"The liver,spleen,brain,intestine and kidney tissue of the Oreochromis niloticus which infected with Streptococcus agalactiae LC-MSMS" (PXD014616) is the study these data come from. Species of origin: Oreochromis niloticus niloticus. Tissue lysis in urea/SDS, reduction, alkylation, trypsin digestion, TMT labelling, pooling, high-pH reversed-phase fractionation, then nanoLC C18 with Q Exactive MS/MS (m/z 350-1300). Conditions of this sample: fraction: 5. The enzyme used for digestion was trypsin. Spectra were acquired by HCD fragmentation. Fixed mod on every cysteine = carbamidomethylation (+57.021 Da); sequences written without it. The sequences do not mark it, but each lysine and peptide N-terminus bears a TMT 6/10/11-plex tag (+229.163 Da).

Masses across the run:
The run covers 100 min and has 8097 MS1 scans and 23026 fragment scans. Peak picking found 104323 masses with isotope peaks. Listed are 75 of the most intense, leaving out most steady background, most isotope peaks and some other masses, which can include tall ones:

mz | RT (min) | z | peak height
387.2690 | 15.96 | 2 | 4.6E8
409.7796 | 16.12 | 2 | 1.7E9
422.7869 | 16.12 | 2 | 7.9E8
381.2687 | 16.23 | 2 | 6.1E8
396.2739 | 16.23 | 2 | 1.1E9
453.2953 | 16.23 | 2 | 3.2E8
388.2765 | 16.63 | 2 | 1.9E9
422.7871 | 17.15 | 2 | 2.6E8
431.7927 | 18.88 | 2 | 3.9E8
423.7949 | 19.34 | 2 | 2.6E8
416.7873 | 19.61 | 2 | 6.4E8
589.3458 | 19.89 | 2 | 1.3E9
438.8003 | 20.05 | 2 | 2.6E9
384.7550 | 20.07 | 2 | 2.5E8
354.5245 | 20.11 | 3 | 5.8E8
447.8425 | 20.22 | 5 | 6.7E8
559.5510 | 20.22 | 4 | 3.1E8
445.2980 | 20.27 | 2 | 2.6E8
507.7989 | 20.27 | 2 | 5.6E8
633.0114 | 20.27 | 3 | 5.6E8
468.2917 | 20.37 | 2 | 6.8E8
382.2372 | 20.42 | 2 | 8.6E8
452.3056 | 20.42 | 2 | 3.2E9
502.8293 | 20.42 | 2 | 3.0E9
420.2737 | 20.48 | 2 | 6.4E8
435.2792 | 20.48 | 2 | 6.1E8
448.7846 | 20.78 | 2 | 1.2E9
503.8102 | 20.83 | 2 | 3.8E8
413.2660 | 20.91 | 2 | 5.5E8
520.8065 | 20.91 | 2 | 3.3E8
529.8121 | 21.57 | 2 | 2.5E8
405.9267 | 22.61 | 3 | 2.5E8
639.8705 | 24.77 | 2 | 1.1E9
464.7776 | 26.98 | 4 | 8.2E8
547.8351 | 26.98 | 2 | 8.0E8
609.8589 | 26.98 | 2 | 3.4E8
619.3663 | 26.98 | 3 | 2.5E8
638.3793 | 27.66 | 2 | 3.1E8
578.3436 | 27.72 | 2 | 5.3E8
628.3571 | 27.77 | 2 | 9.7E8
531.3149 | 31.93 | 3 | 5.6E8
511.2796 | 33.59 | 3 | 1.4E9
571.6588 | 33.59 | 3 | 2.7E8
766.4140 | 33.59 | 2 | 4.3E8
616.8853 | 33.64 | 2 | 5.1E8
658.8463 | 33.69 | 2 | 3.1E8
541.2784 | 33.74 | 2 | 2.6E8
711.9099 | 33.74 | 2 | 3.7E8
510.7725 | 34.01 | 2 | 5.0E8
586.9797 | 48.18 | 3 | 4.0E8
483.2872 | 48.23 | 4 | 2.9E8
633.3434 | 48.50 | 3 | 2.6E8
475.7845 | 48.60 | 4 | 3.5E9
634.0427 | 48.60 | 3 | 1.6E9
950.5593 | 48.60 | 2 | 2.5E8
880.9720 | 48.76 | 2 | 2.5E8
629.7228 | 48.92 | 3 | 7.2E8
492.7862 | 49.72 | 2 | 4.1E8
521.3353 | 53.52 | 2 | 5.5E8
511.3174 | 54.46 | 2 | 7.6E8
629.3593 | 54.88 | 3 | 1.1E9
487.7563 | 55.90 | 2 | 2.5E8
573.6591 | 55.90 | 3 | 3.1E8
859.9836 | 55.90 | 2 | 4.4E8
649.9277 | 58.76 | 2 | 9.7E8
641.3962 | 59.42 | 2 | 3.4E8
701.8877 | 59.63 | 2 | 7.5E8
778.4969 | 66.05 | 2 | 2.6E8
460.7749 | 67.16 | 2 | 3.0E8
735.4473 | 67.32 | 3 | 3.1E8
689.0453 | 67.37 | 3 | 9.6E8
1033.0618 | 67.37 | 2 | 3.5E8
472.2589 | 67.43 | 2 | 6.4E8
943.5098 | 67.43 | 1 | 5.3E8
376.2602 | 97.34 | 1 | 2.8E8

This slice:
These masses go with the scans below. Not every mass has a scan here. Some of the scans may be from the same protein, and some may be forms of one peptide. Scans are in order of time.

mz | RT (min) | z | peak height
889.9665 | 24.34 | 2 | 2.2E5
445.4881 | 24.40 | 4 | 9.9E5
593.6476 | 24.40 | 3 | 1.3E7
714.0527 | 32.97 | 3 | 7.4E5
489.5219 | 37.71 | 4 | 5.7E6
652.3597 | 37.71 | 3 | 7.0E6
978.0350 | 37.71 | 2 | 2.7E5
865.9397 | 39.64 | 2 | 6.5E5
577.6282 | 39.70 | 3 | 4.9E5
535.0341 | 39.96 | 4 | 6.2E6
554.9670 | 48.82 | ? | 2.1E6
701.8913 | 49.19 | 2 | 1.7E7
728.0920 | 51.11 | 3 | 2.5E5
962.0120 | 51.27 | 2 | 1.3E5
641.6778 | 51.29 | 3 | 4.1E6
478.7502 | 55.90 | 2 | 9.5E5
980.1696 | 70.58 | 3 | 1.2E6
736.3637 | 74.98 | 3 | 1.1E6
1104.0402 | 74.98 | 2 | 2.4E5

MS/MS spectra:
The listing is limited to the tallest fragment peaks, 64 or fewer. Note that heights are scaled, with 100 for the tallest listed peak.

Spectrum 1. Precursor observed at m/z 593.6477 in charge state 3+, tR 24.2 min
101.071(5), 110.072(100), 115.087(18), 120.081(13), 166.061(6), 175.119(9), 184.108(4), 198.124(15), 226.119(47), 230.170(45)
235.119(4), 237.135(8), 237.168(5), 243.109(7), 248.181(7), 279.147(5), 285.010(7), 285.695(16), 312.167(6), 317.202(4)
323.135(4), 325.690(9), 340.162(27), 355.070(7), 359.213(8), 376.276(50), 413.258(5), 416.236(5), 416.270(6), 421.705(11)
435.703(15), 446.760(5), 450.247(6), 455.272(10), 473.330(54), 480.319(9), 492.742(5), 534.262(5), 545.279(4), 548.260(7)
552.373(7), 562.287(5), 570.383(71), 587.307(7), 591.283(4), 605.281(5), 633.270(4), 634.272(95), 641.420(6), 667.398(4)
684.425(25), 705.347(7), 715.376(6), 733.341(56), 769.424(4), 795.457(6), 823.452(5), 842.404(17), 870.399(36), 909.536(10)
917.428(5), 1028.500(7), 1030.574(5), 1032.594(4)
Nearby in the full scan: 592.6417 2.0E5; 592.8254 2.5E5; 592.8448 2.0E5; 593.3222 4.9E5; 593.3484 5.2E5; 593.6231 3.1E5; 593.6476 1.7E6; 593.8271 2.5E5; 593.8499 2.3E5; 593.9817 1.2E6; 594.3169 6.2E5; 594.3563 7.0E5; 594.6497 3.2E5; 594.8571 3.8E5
Best hit: ECDVHPQNPPK (confidence 0.99)
Marked peaks: {"imm H": 110.072, "b3": 634.272, "y3": 570.383, "b4": 733.341, "y2": 473.330, "y1": 376.276, "int. PQ": 226.119, "intact tag": 230.170, "b5": 870.399, "int. PQN": 340.162, "y4": 684.425, "a5": 842.404, "y3^2": 285.695, "b5^2": 435.703, "int. PQ-28": 198.124, "y6": 909.536, "y6^2": 455.272, "int. VH": 237.135, "b1": 359.213, "b7^2": 548.260, "int. QN": 243.109, "a4": 705.347, "y3-18": 552.373, "y5-17": 795.457, "b8^2": 605.281, "y6-17^2": 446.760, "y2^2": 237.168, "imm Q": 101.071, "y4-17": 667.398, "int. HP": 235.119}

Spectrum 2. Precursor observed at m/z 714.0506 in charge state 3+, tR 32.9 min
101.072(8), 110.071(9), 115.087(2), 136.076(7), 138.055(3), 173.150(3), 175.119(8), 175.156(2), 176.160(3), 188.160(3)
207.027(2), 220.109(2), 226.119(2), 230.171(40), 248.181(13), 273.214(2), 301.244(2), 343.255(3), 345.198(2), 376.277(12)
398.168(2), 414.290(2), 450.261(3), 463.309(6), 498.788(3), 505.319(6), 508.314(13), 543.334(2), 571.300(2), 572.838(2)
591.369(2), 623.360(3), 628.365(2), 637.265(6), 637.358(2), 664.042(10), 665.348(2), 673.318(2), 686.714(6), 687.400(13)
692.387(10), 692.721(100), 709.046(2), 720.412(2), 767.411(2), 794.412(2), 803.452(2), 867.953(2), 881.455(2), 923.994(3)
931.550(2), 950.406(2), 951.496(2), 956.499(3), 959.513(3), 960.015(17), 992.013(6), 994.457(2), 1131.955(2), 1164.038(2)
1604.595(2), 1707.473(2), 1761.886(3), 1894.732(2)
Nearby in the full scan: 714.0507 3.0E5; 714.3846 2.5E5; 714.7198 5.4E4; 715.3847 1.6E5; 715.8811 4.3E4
Best hit: LAEKDEEM[Oxidation]EQSK (confidence 0.90)
Marked peaks: {"parent-64^3": 692.721, "intact tag": 230.171, "b5^2": 508.314, "y1": 376.277, "imm Q": 101.072, "y2": 463.309, "b1": 343.255, "b6^2": 572.838, "b3": 543.334, "y4": 720.412, "b7^2": 637.358, "y3": 591.369, "y5-64": 803.452, "b2": 414.290}

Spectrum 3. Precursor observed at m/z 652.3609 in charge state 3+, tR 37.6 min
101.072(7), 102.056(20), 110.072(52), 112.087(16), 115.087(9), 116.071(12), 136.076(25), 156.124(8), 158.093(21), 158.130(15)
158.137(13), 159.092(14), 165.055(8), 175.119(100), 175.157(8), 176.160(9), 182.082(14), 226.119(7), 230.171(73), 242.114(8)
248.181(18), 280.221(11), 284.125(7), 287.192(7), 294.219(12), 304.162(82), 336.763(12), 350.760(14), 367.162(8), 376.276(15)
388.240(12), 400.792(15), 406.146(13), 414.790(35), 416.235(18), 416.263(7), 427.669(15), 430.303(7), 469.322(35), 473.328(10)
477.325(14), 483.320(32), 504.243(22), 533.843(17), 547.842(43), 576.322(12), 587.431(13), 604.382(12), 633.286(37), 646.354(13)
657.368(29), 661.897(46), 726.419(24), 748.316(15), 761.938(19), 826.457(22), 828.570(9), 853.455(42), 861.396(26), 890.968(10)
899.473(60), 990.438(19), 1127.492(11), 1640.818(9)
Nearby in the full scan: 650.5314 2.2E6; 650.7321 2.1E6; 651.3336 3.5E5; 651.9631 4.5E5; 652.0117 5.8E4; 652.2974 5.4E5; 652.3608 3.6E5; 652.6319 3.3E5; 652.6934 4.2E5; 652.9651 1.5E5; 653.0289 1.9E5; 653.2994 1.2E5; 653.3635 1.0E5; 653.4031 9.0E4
Best hit: KLQHELDEAEER (confidence 0.99)
Marked peaks: {"y1": 175.119, "y2": 304.162, "intact tag": 230.171, "imm H": 110.072, "b7^2": 661.897, "b5^2": 547.842, "y5": 633.286, "b3^2": 414.790, "b4^2": 483.320, "y7": 861.396, "b8^2": 726.419, "y4": 504.243, "b10^2": 826.457, "y1-17": 158.093, "imm E": 102.056, "b9^2": 761.938, "y8": 990.438, "imm R-17": 112.087, "y6": 748.316, "b2^2": 350.760, "parent-18^3": 646.354, "b1": 587.431, "b1^2": 294.219, "b6^2": 604.382, "y9": 1127.492, "b3": 828.570, "imm Q": 101.072}

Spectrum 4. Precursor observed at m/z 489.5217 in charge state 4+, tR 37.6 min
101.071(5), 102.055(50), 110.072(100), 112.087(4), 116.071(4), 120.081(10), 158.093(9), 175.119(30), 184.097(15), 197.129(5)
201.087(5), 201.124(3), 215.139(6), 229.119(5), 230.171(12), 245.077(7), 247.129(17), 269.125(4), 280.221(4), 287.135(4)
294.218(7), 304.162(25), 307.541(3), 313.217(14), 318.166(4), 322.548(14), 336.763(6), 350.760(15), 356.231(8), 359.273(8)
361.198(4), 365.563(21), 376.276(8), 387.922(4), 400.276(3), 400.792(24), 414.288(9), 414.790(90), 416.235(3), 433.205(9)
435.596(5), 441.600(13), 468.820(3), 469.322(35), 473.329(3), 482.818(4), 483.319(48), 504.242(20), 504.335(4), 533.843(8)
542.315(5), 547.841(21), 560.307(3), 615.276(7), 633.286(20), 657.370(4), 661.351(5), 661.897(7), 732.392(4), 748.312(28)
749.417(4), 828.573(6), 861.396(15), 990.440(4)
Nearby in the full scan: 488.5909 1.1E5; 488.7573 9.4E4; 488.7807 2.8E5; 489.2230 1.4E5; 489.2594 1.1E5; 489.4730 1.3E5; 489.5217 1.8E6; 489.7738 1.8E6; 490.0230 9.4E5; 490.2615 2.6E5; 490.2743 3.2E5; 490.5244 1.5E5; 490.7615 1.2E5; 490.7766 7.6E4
Same neutral mass as scan 3, at another charge and at about the same time. Recurring here: scan 3's b7^2, y1, y2, y4, y5, y6, y7 and y8.
Best hit: KLQHELDEAEER (confidence 0.99)
Marked peaks: {"imm H": 110.072, "b3^2": 414.790, "imm E": 102.055, "b4^2": 483.319, "y1": 175.119, "y6": 748.312, "y2": 304.162, "b5^2": 547.841, "b5^3": 365.563, "y5": 633.286, "y4": 504.242, "b2^2": 350.760, "y7": 861.396, "b4^3": 322.548, "b7^3": 441.600, "intact tag": 230.171, "y3": 433.205, "y1-17": 158.093, "y5-18": 615.276, "b7^2": 661.897, "int. DE": 245.077, "b1^2": 294.218, "b3": 828.573, "int. LD": 229.119, "imm Q": 101.071, "int. EA": 201.087, "y2-17": 287.135, "imm R-17": 112.087, "y8": 990.440, "int. LD-28": 201.124}

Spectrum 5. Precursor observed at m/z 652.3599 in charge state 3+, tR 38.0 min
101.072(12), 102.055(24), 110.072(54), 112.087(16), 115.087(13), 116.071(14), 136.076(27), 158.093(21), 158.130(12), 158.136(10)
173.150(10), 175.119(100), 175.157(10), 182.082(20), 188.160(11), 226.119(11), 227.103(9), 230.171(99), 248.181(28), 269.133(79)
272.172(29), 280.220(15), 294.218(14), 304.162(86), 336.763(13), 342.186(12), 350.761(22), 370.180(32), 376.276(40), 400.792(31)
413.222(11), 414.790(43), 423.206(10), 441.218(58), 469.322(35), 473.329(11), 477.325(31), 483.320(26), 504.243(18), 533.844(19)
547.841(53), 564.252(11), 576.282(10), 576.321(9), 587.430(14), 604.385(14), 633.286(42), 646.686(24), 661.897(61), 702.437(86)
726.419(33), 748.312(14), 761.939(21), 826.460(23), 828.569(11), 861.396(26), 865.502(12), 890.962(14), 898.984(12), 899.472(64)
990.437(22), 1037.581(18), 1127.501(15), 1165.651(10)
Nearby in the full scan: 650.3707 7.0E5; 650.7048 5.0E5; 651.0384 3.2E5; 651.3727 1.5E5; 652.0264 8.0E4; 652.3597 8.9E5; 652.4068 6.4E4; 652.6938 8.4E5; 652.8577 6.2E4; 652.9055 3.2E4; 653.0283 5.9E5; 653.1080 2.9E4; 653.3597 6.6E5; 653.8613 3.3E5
Same neutral mass as scan 4, in a different charge state and at about the same time. Recurring here: that scan's b7^2, y1, y2, y4, y5, y6, y7 and y8.
Best hit: KLQHELDEAEER (confidence 0.99)
Marked peaks: {"y1": 175.119, "intact tag": 230.171, "y2": 304.162, "b7^2": 661.897, "imm H": 110.072, "b5^2": 547.841, "b3^2": 414.790, "y5": 633.286, "b8^2": 726.419, "b4^2": 483.320, "y7": 861.396, "parent-17^3": 646.686, "imm E": 102.055, "b10^2": 826.460, "b2^2": 350.761, "y8": 990.437, "y1-17": 158.093, "b9^2": 761.939, "y4": 504.243, "imm R-17": 112.087, "y9": 1127.501, "b1^2": 294.218, "b6^2": 604.385, "y6": 748.312, "b1": 587.430, "imm Q": 101.072, "b3": 828.569, "y9^2": 564.252}

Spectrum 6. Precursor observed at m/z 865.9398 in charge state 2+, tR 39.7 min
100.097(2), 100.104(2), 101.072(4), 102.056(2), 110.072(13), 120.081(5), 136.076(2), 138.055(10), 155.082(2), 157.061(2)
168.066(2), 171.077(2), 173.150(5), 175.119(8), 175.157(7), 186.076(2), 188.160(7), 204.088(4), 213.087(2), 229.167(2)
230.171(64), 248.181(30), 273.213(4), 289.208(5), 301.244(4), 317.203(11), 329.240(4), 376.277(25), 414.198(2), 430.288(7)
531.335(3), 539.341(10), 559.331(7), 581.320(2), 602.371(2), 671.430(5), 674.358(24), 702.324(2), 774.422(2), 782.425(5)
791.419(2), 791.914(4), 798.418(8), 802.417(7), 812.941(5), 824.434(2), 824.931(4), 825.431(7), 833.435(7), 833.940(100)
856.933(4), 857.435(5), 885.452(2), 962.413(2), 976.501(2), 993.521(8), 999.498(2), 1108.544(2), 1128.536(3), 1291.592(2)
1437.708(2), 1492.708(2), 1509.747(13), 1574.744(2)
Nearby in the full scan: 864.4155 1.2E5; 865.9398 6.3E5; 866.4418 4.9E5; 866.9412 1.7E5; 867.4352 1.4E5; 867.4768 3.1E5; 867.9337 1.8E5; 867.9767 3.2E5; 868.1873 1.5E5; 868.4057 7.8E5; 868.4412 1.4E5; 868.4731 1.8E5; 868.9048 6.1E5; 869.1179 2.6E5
Best hit: SLEDQM[Oxidation]NEYK (confidence 0.99)
Marked peaks: {"parent-64^2": 833.940, "intact tag": 230.171, "y1": 376.277, "b4": 674.358, "b1": 317.203, "y2": 539.341, "y6-64": 993.521, "b2": 430.288, "b3": 559.331, "b5": 802.417, "a1": 289.208, "y4": 782.425, "parent-18^2+i": 857.435, "parent-18^2": 856.933, "imm Q": 101.072, "a3": 531.335, "b8-64": 1128.536, "a5": 774.422, "imm Y": 136.076, "y7-64": 1108.544, "b6-64": 885.452, "imm E": 102.056, "b7-64": 999.498}

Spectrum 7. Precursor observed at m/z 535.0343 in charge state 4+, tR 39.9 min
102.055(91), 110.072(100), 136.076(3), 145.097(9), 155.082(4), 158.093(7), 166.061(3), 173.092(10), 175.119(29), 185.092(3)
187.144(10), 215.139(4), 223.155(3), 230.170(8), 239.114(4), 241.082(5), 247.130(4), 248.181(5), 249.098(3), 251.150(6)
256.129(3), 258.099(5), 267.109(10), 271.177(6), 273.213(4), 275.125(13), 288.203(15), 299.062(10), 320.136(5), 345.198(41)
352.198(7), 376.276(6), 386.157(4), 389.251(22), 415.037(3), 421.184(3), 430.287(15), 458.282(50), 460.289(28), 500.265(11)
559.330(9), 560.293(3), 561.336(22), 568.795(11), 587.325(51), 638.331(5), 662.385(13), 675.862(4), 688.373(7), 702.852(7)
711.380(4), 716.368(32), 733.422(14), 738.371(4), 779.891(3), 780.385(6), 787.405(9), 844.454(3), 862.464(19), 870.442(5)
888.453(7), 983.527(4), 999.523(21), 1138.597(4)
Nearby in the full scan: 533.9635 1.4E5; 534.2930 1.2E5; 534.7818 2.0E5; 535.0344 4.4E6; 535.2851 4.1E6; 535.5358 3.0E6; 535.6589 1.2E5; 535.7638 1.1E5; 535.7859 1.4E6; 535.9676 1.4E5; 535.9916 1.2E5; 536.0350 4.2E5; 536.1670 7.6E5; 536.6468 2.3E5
Best hit: DLEEATLHHEATTATLR (confidence 0.99)
Marked peaks: {"imm H": 110.072, "imm E": 102.055, "b3": 587.325, "b2": 458.282, "b1": 345.198, "b4": 716.368, "y1": 175.119, "y4": 460.289, "y3": 389.251, "y5": 561.336, "y9": 999.523, "y8": 862.464, "y2": 288.203, "a2": 430.287, "y7": 733.422, "int. HH": 275.125, "y6": 662.385, "y10^2": 568.795, "y9^2": 500.265, "int. HE": 267.109, "int. AT": 173.092, "int. TL-28": 187.144, "b5": 787.405, "int. AT-28": 145.097, "a3": 559.330, "intact tag": 230.170, "b10^2": 702.852, "b6": 888.453, "int. TLH": 352.198, "a4": 688.373, "y1-17": 158.093, "int. LH": 251.150, "y2-17": 271.177, "b9^2": 638.331, "b6-18": 870.442, "y12^2": 675.862, "int. HH-28": 247.130, "int. AT-18": 155.082, "b7-18": 983.527, "int. TL": 215.139, "b8": 1138.597, "y13^2": 711.380, "b11^2": 738.371, "int. HE-28": 239.114, "y8-18": 844.454, "b12-18^2": 779.891, "int. HE-18": 249.098, "int. LH-28": 223.155}

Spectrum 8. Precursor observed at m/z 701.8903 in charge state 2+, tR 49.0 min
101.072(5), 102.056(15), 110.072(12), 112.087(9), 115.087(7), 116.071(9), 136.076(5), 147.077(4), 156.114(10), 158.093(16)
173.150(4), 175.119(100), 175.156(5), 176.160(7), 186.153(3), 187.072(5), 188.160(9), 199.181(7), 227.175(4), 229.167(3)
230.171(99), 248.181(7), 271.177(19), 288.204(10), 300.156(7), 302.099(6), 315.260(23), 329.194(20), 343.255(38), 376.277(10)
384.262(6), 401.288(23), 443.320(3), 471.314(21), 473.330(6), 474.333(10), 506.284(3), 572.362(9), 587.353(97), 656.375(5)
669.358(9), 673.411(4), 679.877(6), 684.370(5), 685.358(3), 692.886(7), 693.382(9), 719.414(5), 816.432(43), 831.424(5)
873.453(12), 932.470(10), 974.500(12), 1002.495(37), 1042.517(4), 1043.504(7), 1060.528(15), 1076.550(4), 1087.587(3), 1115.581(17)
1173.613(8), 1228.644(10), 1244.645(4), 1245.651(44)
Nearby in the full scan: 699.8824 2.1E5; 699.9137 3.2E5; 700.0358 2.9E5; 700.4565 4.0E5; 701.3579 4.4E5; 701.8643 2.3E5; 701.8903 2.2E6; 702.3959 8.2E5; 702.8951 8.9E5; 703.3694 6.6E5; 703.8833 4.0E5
Best hit: LQTEN[Deamidated]GELLR (confidence 0.99)
Marked peaks: {"y1": 175.119, "intact tag": 230.171, "y5": 587.353, "b5": 816.432, "b1": 343.255, "b7": 1002.495, "a1": 315.260, "y3": 401.288, "b2": 471.314, "y2-17": 271.177, "b8": 1115.581, "y1-17": 158.093, "imm E": 102.056, "y9": 1060.528, "b6": 873.453, "a7": 974.500, "y2": 288.204, "y8": 932.470, "parent-17^2": 693.382, "b3": 572.362, "imm R-17": 112.087, "y9-17": 1043.504, "parent-18^2": 692.886, "int. GEL": 300.156, "int. LL-28": 199.181, "int. EN[Deamidated]G": 302.099, "y3-17": 384.262, "int. GE": 187.072, "imm Q": 101.072, "y7": 831.424, "int. LL": 227.175, "y9-18": 1042.517, "y6-17": 685.358, "a8": 1087.587, "a2": 443.320}

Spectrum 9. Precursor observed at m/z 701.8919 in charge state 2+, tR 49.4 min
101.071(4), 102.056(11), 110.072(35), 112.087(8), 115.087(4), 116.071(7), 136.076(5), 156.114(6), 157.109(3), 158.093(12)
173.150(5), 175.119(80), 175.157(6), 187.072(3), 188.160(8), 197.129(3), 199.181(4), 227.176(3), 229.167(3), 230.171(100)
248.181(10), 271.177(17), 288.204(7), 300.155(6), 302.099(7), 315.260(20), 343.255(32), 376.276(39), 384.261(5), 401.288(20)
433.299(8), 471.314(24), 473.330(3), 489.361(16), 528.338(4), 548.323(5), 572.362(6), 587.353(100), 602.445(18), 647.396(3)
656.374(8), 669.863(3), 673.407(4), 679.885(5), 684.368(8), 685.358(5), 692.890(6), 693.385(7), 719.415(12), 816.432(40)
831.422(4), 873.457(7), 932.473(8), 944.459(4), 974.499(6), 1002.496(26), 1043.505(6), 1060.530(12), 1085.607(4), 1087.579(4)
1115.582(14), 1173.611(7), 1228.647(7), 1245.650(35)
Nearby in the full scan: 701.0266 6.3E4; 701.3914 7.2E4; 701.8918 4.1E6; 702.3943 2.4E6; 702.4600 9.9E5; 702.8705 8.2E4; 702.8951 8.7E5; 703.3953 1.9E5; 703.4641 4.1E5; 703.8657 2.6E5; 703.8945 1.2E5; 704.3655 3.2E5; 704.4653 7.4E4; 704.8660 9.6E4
Same precursor as scan 8 and at about the same time. Shared peaks include scan 8's b8, y1, y2, y3, y5, y7, y8 and y9.
Best hit: LQTEN[Deamidated]GELLR (confidence 0.99)
Marked peaks: {"intact tag": 230.171, "y5": 587.353, "y1": 175.119, "b5": 816.432, "b1": 343.255, "b7": 1002.496, "b2": 471.314, "y3": 401.288, "a1": 315.260, "y2-17": 271.177, "b8": 1115.582, "y9": 1060.530, "y1-17": 158.093, "imm E": 102.056, "imm R-17": 112.087, "y8": 932.473, "b6": 873.457, "y2": 288.204, "int. EN[Deamidated]G": 302.099, "parent-17^2": 693.385, "b3": 572.362, "parent-18^2": 692.890, "int. GEL": 300.155, "a7": 974.499, "y9-17": 1043.505, "y6-17": 685.358, "y3-17": 384.261, "int. LL-28": 199.181, "imm Q": 101.071, "y7": 831.422, "a8": 1087.579, "y1-18": 157.109, "int. LL": 227.176, "int. GE": 187.072}

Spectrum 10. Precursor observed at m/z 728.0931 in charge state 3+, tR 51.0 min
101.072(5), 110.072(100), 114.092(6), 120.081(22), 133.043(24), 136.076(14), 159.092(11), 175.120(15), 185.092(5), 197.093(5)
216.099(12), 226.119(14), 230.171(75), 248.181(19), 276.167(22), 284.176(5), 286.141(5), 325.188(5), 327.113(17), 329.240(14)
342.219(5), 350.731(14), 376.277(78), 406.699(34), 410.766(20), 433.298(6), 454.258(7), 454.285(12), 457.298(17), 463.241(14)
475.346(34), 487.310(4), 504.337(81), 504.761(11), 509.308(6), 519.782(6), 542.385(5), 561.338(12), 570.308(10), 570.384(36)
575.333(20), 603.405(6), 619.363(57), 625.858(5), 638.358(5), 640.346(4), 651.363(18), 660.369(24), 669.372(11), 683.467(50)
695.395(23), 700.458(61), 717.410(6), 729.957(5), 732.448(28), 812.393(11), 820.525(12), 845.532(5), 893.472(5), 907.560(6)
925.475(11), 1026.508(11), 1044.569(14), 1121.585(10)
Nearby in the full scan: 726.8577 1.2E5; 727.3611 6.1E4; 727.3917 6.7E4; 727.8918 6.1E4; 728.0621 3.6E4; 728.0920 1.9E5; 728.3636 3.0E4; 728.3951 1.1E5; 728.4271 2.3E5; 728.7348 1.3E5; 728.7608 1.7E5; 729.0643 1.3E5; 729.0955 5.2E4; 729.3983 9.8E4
Best hit: VQLLHSQNTSLIN[Deamidated]QK (confidence 0.50); else VQLLHSQNTSLLN[Deamidated]QK (confidence 0.50)
Marked peaks, assuming the first: {"imm H": 110.072, "y2": 504.337, "y1": 376.277, "intact tag": 230.171, "y3": 619.363, "b4": 683.467, "b3": 570.384, "y4": 732.448, "b10-18^2": 660.369, "b8^2": 575.333, "b5^2": 410.766, "b2": 457.298, "b1": 329.240, "b6^2": 454.285, "int. SQ": 216.099, "b5": 820.525, "b10^2": 669.372, "b7-18^2": 509.308, "b11-17^2": 717.410, "b6": 907.560, "a3": 542.385, "y5": 845.532, "imm Q": 101.072, "b9^2": 625.858, "y9^2": 638.358, "y2-17": 487.310}

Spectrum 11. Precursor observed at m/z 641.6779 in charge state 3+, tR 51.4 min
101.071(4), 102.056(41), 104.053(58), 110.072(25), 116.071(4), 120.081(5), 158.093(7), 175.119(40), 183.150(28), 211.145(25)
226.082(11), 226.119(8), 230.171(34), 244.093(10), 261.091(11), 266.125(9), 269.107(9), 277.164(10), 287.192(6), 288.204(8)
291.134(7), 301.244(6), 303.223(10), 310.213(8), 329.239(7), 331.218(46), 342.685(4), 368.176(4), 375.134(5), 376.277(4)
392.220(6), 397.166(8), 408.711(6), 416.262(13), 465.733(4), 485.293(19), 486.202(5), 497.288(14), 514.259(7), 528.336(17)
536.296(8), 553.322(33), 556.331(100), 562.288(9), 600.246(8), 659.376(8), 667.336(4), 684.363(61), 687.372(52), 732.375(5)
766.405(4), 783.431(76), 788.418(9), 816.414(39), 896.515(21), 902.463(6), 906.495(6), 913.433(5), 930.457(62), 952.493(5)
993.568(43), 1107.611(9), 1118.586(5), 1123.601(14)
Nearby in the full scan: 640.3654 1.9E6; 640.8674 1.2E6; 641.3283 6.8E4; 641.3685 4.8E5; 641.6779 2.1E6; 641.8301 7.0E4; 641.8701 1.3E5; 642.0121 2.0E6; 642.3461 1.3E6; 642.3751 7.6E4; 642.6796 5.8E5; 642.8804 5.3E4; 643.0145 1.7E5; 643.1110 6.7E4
Best hit: TPGAMENPLVMHQLR (confidence 0.99)
Marked peaks: {"b4": 556.331, "y6": 783.431, "b7": 930.457, "y5": 684.363, "imm M": 104.053, "b5": 687.372, "b1": 331.218, "y8": 993.568, "imm E": 102.056, "y1": 175.119, "b6": 816.414, "intact tag": 230.171, "y4": 553.322, "int. PL-28": 183.150, "int. PL": 211.145, "imm H": 110.072, "y7": 896.515, "b3": 485.293, "a4": 528.336, "y8^2": 497.288, "y3": 416.262, "int. ME": 261.091, "int. EN-18": 226.082, "y4^2": 277.164, "int. EN": 244.093, "a1": 303.223, "int. MH": 269.107, "y9": 1107.611, "int. HQ": 266.125, "a6": 788.418, "y2": 288.204, "int. PGA": 226.119, "int. PGAMEN": 600.246, "a5": 659.376, "y4-17": 536.296, "int. PLV": 310.213, "int. MHQ": 397.166, "y1-17": 158.093, "a7": 902.463, "y6^2": 392.220, "int. MEN": 375.134, "b7-17": 913.433, "int. PGAME": 486.202, "y5^2": 342.685, "imm Q": 101.071, "y6-17": 766.405, "y5-17": 667.336, "int. VMH": 368.176}

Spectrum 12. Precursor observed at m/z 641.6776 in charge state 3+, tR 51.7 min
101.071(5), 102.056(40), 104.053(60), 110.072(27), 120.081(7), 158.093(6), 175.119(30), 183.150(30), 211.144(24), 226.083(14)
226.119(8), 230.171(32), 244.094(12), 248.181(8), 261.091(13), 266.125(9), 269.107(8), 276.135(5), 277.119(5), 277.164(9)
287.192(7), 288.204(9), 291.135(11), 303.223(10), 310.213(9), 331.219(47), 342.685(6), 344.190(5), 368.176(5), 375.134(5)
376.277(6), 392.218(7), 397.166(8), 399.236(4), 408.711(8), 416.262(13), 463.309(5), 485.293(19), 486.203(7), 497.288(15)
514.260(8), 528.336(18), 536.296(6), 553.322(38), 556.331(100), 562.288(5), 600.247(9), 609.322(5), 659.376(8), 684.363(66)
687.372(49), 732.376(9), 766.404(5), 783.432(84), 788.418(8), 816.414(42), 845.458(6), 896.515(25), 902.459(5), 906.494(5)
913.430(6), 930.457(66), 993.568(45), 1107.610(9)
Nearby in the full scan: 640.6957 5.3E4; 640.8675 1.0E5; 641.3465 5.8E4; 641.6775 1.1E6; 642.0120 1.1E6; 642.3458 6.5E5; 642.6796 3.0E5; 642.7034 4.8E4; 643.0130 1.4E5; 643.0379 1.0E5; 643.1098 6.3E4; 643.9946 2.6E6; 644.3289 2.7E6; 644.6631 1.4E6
Same precursor as scan 11 and at about the same time. The peaks in common include that scan's y5, y5^2, y6, y6^2, y7, y8, y8^2 and y9.
Best hit: TPGAMENPLVMHQLR (confidence 0.99)
Marked peaks: {"b4": 556.331, "y6": 783.432, "b7": 930.457, "y5": 684.363, "imm M": 104.053, "b5": 687.372, "b1": 331.219, "y8": 993.568, "b6": 816.414, "imm E": 102.056, "y4": 553.322, "intact tag": 230.171, "y1": 175.119, "int. PL-28": 183.150, "imm H": 110.072, "y7": 896.515, "int. PL": 211.144, "b3": 485.293, "a4": 528.336, "y8^2": 497.288, "int. EN-18": 226.083, "int. ME": 261.091, "y3": 416.262, "int. EN": 244.094, "a1": 303.223, "y2": 288.204, "int. PLV": 310.213, "y9": 1107.610, "int. PGAMEN": 600.247, "y4^2": 277.164, "int. HQ": 266.125, "a5": 659.376, "int. PGA": 226.119, "a6": 788.418, "int. MH": 269.107, "int. MHQ": 397.166, "int. PGAME": 486.203, "y6^2": 392.218, "y4-17": 536.296, "b7-17": 913.430, "y5^2": 342.685, "y1-17": 158.093, "a7": 902.459, "int. VMH": 368.176, "int. MEN": 375.134, "imm Q": 101.071, "y6-17": 766.404, "y3-17": 399.236}

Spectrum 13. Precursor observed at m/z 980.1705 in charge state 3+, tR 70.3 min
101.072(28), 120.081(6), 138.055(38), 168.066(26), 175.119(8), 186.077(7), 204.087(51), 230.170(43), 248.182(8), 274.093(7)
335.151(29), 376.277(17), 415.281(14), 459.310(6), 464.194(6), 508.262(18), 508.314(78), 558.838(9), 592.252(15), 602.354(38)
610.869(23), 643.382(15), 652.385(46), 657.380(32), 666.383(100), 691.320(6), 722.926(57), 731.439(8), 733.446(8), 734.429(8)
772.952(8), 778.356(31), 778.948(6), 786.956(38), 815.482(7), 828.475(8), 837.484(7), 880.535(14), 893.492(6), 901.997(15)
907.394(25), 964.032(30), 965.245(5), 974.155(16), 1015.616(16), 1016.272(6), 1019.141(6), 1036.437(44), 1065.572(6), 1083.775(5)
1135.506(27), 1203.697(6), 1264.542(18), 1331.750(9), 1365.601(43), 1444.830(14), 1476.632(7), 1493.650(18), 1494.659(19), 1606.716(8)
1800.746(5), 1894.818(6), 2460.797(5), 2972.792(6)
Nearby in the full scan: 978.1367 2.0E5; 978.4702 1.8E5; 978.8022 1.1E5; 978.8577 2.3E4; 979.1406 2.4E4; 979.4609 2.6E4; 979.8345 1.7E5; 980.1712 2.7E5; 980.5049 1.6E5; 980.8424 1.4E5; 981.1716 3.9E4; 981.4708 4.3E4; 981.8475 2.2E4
Best hit: KLEADTSQLQTEVEESVQECR at M+1 (confidence 0.99)
Marked peaks: {"b8^2": 666.383, "b5^2": 508.314, "b9^2": 722.926, "y8": 1036.437, "intact tag": 230.170, "y11": 1365.601, "b7^2": 602.354, "b10^2": 786.956, "b8-18^2": 657.380, "y6": 778.356, "y2": 335.151, "imm Q": 101.072, "y9": 1135.506, "y7": 907.394, "y12+i": 1494.659, "y12": 1493.650, "y10": 1264.542, "b5": 1015.616, "parent-17^3": 974.155, "b12^2": 901.997, "y4": 592.252, "b3^2": 415.281, "b9": 1444.830, "b6^2": 558.838, "b8": 1331.750, "y1": 175.119, "b11-18^2": 828.475, "y12-17": 1476.632, "b11^2": 837.484, "b12-17^2": 893.492, "y3": 464.194, "y5": 691.320, "b7": 1203.697}

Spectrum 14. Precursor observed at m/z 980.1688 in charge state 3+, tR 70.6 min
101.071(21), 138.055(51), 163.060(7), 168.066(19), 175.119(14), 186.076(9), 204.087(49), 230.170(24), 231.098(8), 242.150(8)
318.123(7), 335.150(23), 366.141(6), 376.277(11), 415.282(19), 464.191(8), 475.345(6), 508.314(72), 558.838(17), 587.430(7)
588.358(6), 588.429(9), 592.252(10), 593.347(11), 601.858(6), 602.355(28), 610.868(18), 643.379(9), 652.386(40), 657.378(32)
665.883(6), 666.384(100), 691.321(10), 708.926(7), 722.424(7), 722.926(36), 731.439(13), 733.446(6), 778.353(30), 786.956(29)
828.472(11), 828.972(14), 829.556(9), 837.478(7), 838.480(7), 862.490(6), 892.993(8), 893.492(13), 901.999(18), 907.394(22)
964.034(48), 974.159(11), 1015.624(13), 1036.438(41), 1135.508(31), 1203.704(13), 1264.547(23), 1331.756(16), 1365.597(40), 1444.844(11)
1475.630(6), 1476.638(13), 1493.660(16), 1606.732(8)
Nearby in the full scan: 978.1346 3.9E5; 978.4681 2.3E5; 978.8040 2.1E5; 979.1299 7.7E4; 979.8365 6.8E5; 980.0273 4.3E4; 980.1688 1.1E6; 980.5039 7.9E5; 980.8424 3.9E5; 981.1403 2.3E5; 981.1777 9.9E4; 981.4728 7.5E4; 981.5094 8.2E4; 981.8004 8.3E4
Best hit: KLEADTSQLQTEVEESVQECR at M+1 (confidence 0.99)
Marked peaks: {"b8^2": 666.384, "b5^2": 508.314, "y8": 1036.438, "y11": 1365.597, "b9^2": 722.926, "b8-18^2": 657.378, "y9": 1135.508, "y6": 778.353, "b10^2": 786.956, "b7^2": 602.355, "intact tag": 230.170, "y2": 335.150, "y10": 1264.547, "y7": 907.394, "imm Q": 101.071, "b3^2": 415.282, "b12^2": 901.999, "b6^2": 558.838, "b8": 1331.756, "y12": 1493.660, "y1": 175.119, "b11-17^2": 828.972, "b12-17^2": 893.492, "y12-17": 1476.638, "b5": 1015.624, "b7": 1203.704, "b7-18^2": 593.347, "parent-17^3": 974.159, "b11-18^2": 828.472, "b9": 1444.844, "y5": 691.321, "y4": 592.252, "b1+i": 588.429, "b3": 829.556, "int. QL": 242.150, "y13": 1606.732, "y3": 464.191, "b12-18^2": 892.993, "int. TE": 231.098, "b11^2": 837.478, "y2-17": 318.123, "b1": 587.430}

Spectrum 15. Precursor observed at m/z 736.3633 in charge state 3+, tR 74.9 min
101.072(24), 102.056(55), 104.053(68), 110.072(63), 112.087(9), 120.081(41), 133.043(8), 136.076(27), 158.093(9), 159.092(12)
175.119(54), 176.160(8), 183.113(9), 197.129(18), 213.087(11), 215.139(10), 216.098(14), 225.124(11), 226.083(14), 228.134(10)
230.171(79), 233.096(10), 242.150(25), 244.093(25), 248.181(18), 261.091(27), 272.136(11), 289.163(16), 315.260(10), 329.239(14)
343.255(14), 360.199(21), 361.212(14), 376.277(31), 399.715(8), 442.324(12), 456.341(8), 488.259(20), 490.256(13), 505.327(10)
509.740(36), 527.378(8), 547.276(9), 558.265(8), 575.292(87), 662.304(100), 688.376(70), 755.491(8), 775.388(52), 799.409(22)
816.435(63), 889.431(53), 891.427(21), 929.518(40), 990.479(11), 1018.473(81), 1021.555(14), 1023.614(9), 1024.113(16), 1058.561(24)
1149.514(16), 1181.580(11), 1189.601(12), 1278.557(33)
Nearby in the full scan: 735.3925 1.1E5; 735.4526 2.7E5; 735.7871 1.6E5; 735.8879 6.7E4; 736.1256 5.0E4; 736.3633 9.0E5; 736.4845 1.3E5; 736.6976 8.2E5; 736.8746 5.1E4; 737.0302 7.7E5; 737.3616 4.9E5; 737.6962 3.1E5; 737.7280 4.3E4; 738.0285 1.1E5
Best hit: MEGDLNEMEIQLSQANR (confidence 0.99)
Marked peaks: {"b4": 662.304, "y5": 575.292, "b7": 1018.473, "intact tag": 230.171, "y6": 688.376, "imm M": 104.053, "y7": 816.435, "imm E": 102.056, "y1": 175.119, "b6": 889.431, "b5": 775.388, "y8": 929.518, "b9": 1278.557, "int. EM": 261.091, "int. IQ": 242.150, "int. NE": 244.093, "imm Q": 101.072, "y9": 1058.561, "y7-17": 799.409, "y3": 360.199, "y4": 488.259, "y2": 289.163, "b8": 1149.514, "b1": 361.212, "int. NE-18": 226.083, "int. SQ": 216.098, "b2": 490.256, "y10": 1189.601, "a7": 990.479, "y2-17": 272.136, "int. EM-28": 233.096, "int. LN": 228.134, "y1-17": 158.093, "imm R-17": 112.087, "b3": 547.276, "y5-17": 558.265, "y7-18^2": 399.715}

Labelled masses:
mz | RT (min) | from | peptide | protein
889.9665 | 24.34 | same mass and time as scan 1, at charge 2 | ECDVHPQNPPK | MYH6
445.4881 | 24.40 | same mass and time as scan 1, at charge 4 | ECDVHPQNPPK | MYH6
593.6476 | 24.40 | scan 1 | ECDVHPQNPPK | MYH6
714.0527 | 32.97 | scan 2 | LAEKDEEM[Oxidation]EQSK | MYH6
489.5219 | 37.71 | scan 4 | KLQHELDEAEER | MYH6
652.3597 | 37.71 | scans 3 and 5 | KLQHELDEAEER | MYH6
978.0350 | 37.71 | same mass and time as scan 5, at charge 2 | KLQHELDEAEER | MYH6
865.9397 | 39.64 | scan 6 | SLEDQM[Oxidation]NEYK | MYH6
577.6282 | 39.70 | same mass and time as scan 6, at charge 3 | SLEDQM[Oxidation]NEYK | MYH6
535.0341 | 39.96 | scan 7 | DLEEATLHHEATTATLR | MYH6
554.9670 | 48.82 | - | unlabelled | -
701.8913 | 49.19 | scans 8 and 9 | LQTEN[Deamidated]GELLR | MYH6
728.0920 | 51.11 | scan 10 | VQLLHSQNTSLIN[Deamidated]QK (I or L uncertain) | MYH6
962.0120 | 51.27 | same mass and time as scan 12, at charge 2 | TPGAMENPLVMHQLR | MYH6
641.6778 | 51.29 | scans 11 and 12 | TPGAMENPLVMHQLR | MYH6
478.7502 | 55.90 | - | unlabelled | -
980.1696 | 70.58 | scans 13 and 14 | KLEADTSQLQTEVEESVQECR at M+1 | MYH6
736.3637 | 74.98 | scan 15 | MEGDLNEMEIQLSQANR | MYH6
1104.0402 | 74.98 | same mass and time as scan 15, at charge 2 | MEGDLNEMEIQLSQANR | MYH6

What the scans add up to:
- Scans 1, 2, 3, 4, 5, 6, 7, 8, 9, 10, 11, 12, 13, 14 and 15: 10 peptides of Myosin heavy chain 6 (MYH6, A0A669BSH4). These scans cover residues 80-90, 692-706, 1189-1205, 1263-1272, 1292-1301, 1588-1599, 1630-1646, 1725-1739, 1741-1761 and 1910-1921 of its 1984 residues.